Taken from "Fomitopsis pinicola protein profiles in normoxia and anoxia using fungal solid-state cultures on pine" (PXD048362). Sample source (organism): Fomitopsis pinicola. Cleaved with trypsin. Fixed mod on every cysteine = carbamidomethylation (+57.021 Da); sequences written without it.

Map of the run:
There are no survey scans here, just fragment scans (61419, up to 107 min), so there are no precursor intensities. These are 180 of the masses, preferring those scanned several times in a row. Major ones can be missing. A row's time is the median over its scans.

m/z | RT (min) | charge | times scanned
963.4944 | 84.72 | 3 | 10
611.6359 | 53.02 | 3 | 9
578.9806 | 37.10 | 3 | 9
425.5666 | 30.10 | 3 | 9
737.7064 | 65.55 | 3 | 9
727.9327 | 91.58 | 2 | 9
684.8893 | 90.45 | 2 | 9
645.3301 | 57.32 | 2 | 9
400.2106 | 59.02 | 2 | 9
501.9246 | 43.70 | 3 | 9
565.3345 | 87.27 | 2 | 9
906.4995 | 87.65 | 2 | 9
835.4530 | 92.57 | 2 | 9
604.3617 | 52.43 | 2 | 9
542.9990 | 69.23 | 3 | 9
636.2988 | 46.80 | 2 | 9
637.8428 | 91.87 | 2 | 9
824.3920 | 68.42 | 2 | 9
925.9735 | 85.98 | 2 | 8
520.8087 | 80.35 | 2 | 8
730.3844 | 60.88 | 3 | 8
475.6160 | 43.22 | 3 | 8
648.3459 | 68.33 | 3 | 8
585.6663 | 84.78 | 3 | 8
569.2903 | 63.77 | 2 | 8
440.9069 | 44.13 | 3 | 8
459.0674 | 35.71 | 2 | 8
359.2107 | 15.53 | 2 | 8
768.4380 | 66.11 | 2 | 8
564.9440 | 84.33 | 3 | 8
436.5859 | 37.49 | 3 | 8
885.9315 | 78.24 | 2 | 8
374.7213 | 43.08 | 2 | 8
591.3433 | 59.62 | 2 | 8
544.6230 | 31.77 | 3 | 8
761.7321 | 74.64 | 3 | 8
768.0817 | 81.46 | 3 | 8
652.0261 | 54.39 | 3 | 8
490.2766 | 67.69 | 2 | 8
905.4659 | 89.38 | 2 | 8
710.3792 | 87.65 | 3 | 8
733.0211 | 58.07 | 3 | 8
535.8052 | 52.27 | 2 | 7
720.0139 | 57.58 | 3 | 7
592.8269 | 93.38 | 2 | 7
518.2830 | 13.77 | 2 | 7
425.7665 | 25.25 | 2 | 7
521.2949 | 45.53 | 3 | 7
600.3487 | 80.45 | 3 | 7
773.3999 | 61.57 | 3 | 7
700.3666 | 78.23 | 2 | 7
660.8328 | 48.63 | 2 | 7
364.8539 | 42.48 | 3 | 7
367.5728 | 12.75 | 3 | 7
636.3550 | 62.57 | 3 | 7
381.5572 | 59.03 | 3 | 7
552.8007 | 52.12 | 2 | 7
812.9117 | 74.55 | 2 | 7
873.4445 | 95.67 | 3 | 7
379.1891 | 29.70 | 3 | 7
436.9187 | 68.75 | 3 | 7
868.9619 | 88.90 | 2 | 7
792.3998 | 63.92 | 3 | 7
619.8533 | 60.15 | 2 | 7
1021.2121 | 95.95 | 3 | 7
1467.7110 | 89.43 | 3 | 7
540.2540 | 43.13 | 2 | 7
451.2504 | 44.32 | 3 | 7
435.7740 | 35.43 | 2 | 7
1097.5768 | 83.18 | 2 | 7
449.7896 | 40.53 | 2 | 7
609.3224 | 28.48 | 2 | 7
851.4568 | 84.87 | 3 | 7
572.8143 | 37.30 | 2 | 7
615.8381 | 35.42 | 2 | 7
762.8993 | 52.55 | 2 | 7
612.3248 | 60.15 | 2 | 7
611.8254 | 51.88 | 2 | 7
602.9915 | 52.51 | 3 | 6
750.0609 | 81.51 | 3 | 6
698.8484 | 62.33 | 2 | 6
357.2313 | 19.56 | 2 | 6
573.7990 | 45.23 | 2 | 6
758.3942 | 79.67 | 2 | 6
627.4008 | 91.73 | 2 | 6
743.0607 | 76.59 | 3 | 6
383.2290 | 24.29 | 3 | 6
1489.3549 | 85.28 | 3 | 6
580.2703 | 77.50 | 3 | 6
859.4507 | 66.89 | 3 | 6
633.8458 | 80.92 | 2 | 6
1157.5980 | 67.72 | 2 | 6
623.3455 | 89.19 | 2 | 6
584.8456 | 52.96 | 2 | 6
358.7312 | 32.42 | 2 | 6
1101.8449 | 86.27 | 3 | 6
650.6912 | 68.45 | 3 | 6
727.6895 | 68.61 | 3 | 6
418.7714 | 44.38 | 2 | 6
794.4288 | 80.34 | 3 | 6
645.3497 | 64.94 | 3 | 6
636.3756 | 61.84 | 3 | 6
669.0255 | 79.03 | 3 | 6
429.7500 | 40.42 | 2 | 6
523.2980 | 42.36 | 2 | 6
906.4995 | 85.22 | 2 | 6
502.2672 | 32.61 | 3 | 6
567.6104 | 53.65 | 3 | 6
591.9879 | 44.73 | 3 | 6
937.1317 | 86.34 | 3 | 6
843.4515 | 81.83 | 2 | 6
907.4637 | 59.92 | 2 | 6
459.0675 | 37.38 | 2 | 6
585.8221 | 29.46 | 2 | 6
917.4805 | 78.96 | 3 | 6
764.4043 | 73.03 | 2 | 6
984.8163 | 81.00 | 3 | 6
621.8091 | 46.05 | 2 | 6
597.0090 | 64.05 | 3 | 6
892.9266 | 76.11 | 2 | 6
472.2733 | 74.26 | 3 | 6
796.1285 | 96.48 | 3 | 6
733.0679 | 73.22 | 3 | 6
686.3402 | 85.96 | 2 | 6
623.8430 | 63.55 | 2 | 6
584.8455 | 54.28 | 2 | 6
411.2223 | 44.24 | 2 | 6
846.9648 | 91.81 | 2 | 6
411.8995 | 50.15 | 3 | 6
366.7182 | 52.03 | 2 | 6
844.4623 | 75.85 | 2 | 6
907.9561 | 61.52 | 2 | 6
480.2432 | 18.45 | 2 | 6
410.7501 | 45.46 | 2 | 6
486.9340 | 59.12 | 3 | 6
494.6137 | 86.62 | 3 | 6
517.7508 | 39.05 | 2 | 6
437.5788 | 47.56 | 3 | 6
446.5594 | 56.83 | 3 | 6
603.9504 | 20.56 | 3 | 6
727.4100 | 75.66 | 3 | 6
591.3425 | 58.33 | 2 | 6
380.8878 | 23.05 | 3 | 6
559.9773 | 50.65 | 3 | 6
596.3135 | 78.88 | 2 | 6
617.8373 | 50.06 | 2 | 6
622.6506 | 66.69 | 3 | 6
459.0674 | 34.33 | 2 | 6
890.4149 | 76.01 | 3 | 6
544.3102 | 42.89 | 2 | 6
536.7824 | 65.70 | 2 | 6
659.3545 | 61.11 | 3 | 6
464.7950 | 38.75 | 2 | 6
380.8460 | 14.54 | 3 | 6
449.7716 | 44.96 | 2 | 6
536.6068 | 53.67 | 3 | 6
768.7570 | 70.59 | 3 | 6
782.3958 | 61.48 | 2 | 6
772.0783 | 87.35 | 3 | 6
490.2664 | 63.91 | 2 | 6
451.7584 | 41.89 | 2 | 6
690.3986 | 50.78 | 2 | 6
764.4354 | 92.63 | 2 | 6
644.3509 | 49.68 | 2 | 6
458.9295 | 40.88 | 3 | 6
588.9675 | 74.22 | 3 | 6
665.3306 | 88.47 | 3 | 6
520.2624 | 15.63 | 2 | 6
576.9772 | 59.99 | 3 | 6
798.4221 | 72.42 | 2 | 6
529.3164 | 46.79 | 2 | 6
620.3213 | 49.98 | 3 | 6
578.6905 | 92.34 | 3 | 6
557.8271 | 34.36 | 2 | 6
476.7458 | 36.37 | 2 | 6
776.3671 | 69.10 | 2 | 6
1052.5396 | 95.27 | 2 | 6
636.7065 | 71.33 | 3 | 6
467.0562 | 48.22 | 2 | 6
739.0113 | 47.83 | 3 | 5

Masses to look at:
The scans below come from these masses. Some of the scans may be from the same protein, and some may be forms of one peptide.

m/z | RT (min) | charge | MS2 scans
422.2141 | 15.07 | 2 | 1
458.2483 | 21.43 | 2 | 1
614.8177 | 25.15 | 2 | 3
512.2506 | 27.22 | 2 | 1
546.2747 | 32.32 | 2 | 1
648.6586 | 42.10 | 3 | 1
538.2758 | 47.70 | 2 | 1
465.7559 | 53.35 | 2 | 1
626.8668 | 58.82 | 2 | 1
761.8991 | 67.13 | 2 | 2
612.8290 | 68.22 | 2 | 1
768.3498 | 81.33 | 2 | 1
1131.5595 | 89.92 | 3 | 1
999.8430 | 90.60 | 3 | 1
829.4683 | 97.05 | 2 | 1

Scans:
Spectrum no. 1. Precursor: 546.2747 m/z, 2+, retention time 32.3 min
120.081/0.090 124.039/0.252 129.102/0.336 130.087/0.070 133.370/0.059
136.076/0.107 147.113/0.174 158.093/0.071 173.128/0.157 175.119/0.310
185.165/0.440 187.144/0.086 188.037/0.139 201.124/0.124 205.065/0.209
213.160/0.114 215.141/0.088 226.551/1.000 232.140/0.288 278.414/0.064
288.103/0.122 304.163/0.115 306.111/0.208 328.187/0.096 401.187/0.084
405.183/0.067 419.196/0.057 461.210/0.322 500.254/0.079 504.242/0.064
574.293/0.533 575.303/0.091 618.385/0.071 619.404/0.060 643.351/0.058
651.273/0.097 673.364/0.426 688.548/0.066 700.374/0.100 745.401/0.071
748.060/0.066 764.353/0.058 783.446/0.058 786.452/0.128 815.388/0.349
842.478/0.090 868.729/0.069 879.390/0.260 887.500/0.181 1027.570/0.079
Peptide call: VIDIM[Oxidation]AEER
Assignment confidence: 95%
Close rivals: none found
Source protein: Glycerol-3-phosphate dehydrogenase (FOMPIDRAFT_1021588, S8EMD3, Fomitopsis schrenkii)
Peak identities: a2 (185.165); y7-CH4SO (815.388); y1 (175.119); y7 (879.390); y2 (304.163); b2 (213.160); y5 (651.273); b3 (328.187); y1-NH3 (158.093); y4 (504.242)
Likely co-fragmented peptide: GM[Oxidation]TLVIGGDGR (2+, m/z 546.28): b2 (205.065); y2 (232.140); b3 (306.111); b4 (419.196); y5 (461.210); y6 (574.293); y7 (673.364); y8 (786.452); y9 (887.500)

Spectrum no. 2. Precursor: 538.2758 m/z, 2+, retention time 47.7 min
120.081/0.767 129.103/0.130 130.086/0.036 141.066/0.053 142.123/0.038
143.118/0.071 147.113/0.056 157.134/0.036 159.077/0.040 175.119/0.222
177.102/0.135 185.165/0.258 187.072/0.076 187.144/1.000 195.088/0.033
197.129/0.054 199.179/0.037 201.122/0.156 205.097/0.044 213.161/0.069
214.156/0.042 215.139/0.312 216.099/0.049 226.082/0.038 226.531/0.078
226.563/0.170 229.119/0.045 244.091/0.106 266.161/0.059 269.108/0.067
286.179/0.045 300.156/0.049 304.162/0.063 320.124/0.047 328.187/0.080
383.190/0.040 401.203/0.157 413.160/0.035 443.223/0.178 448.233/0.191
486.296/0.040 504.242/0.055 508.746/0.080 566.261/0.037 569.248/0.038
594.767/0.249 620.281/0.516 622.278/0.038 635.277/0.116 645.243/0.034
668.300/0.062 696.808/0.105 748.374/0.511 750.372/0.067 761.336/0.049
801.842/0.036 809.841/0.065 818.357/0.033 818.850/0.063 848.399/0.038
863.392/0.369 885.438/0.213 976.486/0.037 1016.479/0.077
Against scan 1, this peptide measures about 16.00 Da lighter. Recurring here: scan 1's b2, b3, y1, y2 and y4. Moved by the same mass: that scan's y5 to 635.277, y7 to 863.392.
Peptide call: VIDIMAEER
Assignment confidence: 99%
Close rivals: none found
Source protein: Glycerol-3-phosphate dehydrogenase (FOMPIDRAFT_1021588, S8EMD3, Fomitopsis schrenkii)
Peak identities: y6 (748.374); y7 (863.392); a2 (185.165); y1 (175.119); y5 (635.277); b3 (328.187); b2 (213.161); y2 (304.162); y4 (504.242); y8 (976.486)

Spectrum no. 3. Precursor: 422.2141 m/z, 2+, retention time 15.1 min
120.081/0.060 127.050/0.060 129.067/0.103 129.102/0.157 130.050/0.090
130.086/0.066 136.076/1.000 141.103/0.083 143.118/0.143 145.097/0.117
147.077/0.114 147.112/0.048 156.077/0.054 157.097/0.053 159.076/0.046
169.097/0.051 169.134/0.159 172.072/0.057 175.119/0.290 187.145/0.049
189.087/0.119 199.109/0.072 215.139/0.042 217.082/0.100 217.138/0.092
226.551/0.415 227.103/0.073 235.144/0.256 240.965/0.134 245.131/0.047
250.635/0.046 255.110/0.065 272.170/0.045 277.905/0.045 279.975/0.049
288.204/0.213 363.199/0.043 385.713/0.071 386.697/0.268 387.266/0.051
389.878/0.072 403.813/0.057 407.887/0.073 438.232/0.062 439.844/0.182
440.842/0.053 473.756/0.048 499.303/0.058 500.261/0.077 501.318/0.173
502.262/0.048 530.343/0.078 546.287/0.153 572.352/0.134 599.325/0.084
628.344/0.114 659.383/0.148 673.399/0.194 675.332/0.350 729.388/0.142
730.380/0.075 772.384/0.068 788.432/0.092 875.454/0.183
Peptide call: APEEEIR
Assignment confidence: 95%
Close rivals: none found
Source protein: Glycerol-3-phosphate dehydrogenase (FOMPIDRAFT_1021588, S8EMD3, Fomitopsis schrenkii)
Peak identities: y5 (675.332); y1 (175.119); y6++ (386.697); y2 (288.204); y4 (546.287); a2 (141.103); y6 (772.384); b2 (169.097)

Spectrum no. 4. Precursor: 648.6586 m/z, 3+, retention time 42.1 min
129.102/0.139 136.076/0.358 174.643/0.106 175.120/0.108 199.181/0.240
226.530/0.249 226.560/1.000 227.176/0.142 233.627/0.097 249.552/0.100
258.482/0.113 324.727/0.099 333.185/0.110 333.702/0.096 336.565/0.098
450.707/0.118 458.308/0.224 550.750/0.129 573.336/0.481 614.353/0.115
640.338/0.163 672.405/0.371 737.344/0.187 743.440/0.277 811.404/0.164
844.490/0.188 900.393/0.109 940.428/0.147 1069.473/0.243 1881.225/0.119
Peptide call: YAVHHEYAETAVDVIAR
Assignment confidence: 99%
Close rivals: none found
Source protein: Glycerol-3-phosphate dehydrogenase (FOMPIDRAFT_1021588, S8EMD3, Fomitopsis schrenkii)
Peak identities: y5 (573.336); y6 (672.405); immonium Y (136.076); y7 (743.440); y4 (458.308); y8 (844.490); b6 (737.344); b9++ (550.750); b7++ (450.707); b7 (900.393); y1 (175.120)

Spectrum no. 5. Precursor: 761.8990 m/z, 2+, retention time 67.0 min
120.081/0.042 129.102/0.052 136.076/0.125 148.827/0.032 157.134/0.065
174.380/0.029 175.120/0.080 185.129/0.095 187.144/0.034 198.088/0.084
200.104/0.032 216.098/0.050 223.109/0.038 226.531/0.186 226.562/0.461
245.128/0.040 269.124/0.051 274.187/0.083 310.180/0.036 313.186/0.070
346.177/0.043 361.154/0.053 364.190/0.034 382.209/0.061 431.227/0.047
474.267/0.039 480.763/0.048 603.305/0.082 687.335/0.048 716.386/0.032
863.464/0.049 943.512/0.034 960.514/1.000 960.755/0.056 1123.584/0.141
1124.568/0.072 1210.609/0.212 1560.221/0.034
Peptide call: LAQSYPFIEAEVR
Assignment confidence: 99%
Close rivals: none found
Source protein: Glycerol-3-phosphate dehydrogenase (FOMPIDRAFT_1021588, S8EMD3, Fomitopsis schrenkii)
Peak identities: y8 (960.514); y10 (1210.609); y9 (1123.584); immonium Y (136.076); b2 (185.129); int. QS-H2O (198.088); y2 (274.187); y5 (603.305); y1 (175.120); b3 (313.186); a2 (157.134); b4-H2O (382.209); int. QS (216.098); y7 (863.464); y8++ (480.763); int. PFIEAE (687.335); immonium F (120.081); int. PF (245.128); y4 (474.267); y6 (716.386); int. AQ (200.104)

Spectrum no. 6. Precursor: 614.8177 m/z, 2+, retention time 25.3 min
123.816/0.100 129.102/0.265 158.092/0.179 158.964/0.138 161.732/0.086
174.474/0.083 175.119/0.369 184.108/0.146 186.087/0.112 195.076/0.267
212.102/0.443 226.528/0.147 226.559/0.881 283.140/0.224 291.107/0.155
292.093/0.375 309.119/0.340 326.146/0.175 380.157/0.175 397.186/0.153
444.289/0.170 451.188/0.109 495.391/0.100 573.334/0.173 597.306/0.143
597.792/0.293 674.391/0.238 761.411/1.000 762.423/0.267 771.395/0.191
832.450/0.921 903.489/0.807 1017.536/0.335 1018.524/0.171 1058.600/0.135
Peptide call: NPNAASTEGLVR
Assignment confidence: 99%
Close rivals: none found
Source protein: Glycerol-3-phosphate dehydrogenase (FOMPIDRAFT_1021588, S8EMD3, Fomitopsis schrenkii)
Peak identities: y7 (761.411); y8 (832.450); y9 (903.489); b2 (212.102); y1 (175.119); b3-NH3 (309.119); y10 (1017.536); b2-NH3 (195.076); y6 (674.391); int. PNA (283.140); y1-NH3 (158.092); b3 (326.146); b4-NH3 (380.157); y5 (573.334); y4 (444.289); b4 (397.186); a2 (184.108); int. NA (186.087); b5-NH3 (451.188)

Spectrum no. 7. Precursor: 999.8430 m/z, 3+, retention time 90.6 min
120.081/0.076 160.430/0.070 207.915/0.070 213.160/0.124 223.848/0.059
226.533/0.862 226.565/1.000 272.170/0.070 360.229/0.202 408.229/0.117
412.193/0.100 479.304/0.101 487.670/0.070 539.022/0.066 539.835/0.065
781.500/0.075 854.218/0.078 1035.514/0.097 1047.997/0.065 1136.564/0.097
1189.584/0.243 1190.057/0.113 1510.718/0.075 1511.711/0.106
Peptide call: VIFFLPWQGNTIAGTTDTPAHVETEPR
Assignment confidence: 90%
Close rivals: none found
Source protein: Glycerol-3-phosphate dehydrogenase (FOMPIDRAFT_1021588, S8EMD3, Fomitopsis schrenkii)
Peak identities: y22++ (1189.584); b3 (360.229); b2 (213.160); int. IFF (408.229); y14 M+1 (1511.711); y9 (1035.514); y10 (1136.564); immonium F (120.081); y14 (1510.718); y2 (272.170); y20++ (1047.997)

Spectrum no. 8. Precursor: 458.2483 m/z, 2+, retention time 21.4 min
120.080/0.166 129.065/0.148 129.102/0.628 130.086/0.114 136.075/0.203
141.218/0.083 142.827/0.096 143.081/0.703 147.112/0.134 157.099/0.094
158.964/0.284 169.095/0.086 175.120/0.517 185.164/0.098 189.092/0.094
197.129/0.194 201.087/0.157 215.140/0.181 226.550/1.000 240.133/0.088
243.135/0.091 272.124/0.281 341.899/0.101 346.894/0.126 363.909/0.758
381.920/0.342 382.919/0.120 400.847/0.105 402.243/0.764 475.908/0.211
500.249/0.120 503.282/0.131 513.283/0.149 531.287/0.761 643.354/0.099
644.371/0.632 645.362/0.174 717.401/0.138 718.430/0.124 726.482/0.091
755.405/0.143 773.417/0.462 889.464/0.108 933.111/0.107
Peptide call: AAELEGAVR
Assignment confidence: 99%
Close rivals: none found
Source protein: Glycerol-3-phosphate dehydrogenase (FOMPIDRAFT_1021588, S8EMD3, Fomitopsis schrenkii)
Peak identities: y4 (402.243); y5 (531.287); b2 (143.081); y6 (644.371); y1 (175.120); y7 (773.417); b3 (272.124); y5-H2O (513.283); y7-H2O (755.405)

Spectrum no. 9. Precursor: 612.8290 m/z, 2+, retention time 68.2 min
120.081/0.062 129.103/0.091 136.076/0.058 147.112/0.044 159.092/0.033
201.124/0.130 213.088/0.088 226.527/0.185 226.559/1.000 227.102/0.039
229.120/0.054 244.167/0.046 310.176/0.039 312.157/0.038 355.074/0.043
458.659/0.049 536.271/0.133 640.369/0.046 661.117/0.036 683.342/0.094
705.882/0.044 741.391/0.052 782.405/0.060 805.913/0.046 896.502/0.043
Peptide call: ETVLVFPEYK
Assignment confidence: 99%
Close rivals: none found
Source protein: Sucraseferredoxin-like protein (FOMPIDRAFT_1022273, S8FR50, Fomitopsis schrenkii)
Peak identities: y4 (536.271); y5 (683.342); y1-H2O (129.103); b2-H2O (213.088); immonium F (120.081); y6 (782.405); immonium Y (136.076); y1 (147.112); y2 (310.176); b3-H2O (312.157)

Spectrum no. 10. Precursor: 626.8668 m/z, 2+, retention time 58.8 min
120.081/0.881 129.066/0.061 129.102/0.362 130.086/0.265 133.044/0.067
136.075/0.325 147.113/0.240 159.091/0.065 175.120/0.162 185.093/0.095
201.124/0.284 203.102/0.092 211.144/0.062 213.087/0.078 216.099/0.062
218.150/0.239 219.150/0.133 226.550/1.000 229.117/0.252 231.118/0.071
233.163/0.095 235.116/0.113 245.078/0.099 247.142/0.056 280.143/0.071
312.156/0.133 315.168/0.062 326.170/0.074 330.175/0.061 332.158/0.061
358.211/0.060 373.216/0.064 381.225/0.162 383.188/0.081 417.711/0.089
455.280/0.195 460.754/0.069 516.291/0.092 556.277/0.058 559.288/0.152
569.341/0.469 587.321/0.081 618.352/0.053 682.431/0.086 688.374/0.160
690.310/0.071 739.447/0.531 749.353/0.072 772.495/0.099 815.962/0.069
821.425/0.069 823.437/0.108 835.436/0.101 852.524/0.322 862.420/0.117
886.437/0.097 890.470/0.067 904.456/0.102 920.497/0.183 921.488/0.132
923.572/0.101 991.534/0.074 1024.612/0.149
Peptide call: VETALGLPVTPR
Assignment confidence: 99%
Close rivals: none found
Source protein: Glycerol-3-phosphate dehydrogenase (FOMPIDRAFT_1021588, S8EMD3, Fomitopsis schrenkii)
Peak identities: y7 (739.447); y5 (569.341); y8 (852.524); a2 (201.124); b2 (229.117); y1 (175.120); y10 (1024.612); b3-H2O (312.156); y9 (923.572); y6 (682.431); b4-H2O (383.188); y3 (373.216); precursor-NH3++ (618.352)

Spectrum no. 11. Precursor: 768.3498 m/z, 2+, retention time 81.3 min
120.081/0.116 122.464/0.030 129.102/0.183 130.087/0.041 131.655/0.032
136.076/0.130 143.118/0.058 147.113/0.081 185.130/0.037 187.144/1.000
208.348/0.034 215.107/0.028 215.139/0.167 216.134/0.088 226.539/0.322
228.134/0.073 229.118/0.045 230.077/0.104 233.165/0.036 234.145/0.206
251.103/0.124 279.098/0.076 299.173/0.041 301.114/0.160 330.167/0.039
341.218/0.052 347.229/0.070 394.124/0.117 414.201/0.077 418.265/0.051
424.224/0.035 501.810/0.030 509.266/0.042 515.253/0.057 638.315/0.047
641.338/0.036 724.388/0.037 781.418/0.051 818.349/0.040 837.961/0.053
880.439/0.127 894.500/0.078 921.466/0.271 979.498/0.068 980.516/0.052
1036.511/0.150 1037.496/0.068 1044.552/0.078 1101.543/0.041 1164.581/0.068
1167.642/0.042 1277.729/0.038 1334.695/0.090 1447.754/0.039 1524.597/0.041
Peptide call: DYDYVLEEAGFSK
Assignment confidence: 99%
Close rivals: none found
Source protein: Glycerol-3-phosphate dehydrogenase (FOMPIDRAFT_1021588, S8EMD3, Fomitopsis schrenkii)
Peak identities: y2 (234.145); y1-H2O (129.102); immonium Y (136.076); y8 (880.439); a2 (251.103); b3 (394.124); immonium F (120.081); y2-H2O (216.134); y1 (147.113); b2 (279.098); y6 (638.315); y5 (509.266); y1-NH3 (130.087)
Likely co-fragmented peptide: TLDNALLNLGLKDPYNEAISK (3+, m/z 768.08): b2 (215.139); b3 (330.167); y3 (347.229); y4 (418.265); y8 (921.466); y12 (1334.695)

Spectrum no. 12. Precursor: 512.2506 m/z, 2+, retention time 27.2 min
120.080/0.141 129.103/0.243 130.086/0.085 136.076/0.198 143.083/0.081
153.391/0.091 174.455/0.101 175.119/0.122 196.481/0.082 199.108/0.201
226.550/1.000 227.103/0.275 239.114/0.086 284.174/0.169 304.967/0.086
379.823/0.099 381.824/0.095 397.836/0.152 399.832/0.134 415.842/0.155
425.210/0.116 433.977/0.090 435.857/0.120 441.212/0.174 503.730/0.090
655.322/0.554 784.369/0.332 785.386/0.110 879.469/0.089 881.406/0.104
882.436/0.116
Peptide call: AAPEMVYSR
Assignment confidence: 99%
Close rivals: none found
Source protein: Glycerol-3-phosphate dehydrogenase (FOMPIDRAFT_1021588, S8EMD3, Fomitopsis schrenkii)
Peak identities: y5 (655.322); y6 (784.369); immonium Y (136.076); y7++ (441.212); y1 (175.119); y3 (425.210); y7 (881.406); precursor-NH3++ (503.730); b2 (143.083)

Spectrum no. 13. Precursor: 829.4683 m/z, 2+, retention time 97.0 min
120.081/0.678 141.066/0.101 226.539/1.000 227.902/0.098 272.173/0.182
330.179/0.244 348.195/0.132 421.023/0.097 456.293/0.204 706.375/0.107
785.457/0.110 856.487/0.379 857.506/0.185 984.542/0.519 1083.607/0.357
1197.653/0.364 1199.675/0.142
Peptide call: LSFLNVQATLDALPR
Assignment confidence: 99%
Close rivals: none found
Source protein: Glycerol-3-phosphate dehydrogenase (FOMPIDRAFT_1021588, S8EMD3, Fomitopsis schrenkii)
Peak identities: immonium F (120.081); y9 (984.542); y8 (856.487); y11 (1197.653); y10 (1083.607); b3-H2O (330.179); y4 (456.293); y2 (272.173); b3 (348.195); y7 (785.457)

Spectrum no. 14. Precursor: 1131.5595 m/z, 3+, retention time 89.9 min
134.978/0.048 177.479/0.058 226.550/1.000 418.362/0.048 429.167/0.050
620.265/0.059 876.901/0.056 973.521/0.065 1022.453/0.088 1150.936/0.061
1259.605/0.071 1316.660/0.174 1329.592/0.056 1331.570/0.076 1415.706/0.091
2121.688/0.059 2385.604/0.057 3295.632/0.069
Peptide call: ASDVKDGDAYPQEFDLLIVGGGATGAGVAVDAASR
Assignment confidence: 60%
Close rivals: another sequence or form 40%
Source protein: Glycerol-3-phosphate dehydrogenase (FOMPIDRAFT_1021588, S8EMD3, Fomitopsis schrenkii), if the peptide is right
Peak identities: y16 (1316.660); y17 (1415.706); b10 (1022.453); y11 (973.521)

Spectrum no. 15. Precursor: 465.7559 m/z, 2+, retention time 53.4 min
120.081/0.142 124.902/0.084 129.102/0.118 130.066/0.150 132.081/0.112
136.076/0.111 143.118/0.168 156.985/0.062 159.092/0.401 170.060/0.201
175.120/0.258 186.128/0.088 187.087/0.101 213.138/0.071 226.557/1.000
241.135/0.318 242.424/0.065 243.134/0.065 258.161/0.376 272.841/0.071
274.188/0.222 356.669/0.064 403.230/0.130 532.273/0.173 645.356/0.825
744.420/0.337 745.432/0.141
Peptide call: WVLEEVR
Assignment confidence: 99%
Close rivals: none found
Source protein: Glycerol-3-phosphate dehydrogenase (FOMPIDRAFT_1021588, S8EMD3, Fomitopsis schrenkii)
Peak identities: y5 (645.356); immonium W (159.092); a2 (258.161); y6 (744.420); y1 (175.120); y2 (274.188); y4 (532.273); y3 (403.230); int. LE (243.134)

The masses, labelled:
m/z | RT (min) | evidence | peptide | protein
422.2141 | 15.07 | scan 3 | APEEEIR | Glycerol-3-phosphate dehydrogenase (S8EMD3)
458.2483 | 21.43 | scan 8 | AAELEGAVR | Glycerol-3-phosphate dehydrogenase (S8EMD3)
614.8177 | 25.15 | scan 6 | NPNAASTEGLVR | Glycerol-3-phosphate dehydrogenase (S8EMD3)
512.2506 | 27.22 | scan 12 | AAPEMVYSR | Glycerol-3-phosphate dehydrogenase (S8EMD3)
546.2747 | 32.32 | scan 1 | VIDIM[Oxidation]AEER | Glycerol-3-phosphate dehydrogenase (S8EMD3)
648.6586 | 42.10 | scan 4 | YAVHHEYAETAVDVIAR | Glycerol-3-phosphate dehydrogenase (S8EMD3)
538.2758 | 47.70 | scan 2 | VIDIMAEER | Glycerol-3-phosphate dehydrogenase (S8EMD3)
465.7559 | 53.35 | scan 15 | WVLEEVR | Glycerol-3-phosphate dehydrogenase (S8EMD3)
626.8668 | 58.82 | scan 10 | VETALGLPVTPR | Glycerol-3-phosphate dehydrogenase (S8EMD3)
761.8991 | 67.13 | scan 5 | LAQSYPFIEAEVR | Glycerol-3-phosphate dehydrogenase (S8EMD3)
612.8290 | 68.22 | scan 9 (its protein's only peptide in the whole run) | ETVLVFPEYK | Sucraseferredoxin-like protein (S8FR50) (rests on one peptide)
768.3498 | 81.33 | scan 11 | DYDYVLEEAGFSK | Glycerol-3-phosphate dehydrogenase (S8EMD3)
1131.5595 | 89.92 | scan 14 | ASDVKDGDAYPQEFDLLIVGGGATGAGVAVDAASR (uncertain) | Glycerol-3-phosphate dehydrogenase (S8EMD3), if the peptide is right
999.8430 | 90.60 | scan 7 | VIFFLPWQGNTIAGTTDTPAHVETEPR | Glycerol-3-phosphate dehydrogenase (S8EMD3)
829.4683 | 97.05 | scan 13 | LSFLNVQATLDALPR | Glycerol-3-phosphate dehydrogenase (S8EMD3)

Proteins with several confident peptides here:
- Scans 1, 2, 3, 4, 5, 6, 7, 8, 10, 11, 12, 13 and 15: 12 peptides of Glycerol-3-phosphate dehydrogenase (FOMPIDRAFT_1021588, S8EMD3, Fomitopsis schrenkii). These scans cover residues 348-388, 415-426, 535-564, 568-591, 599-607, 631-642, 646-654 and 702-714 of its 760 residues. Scan 14 may belong here too.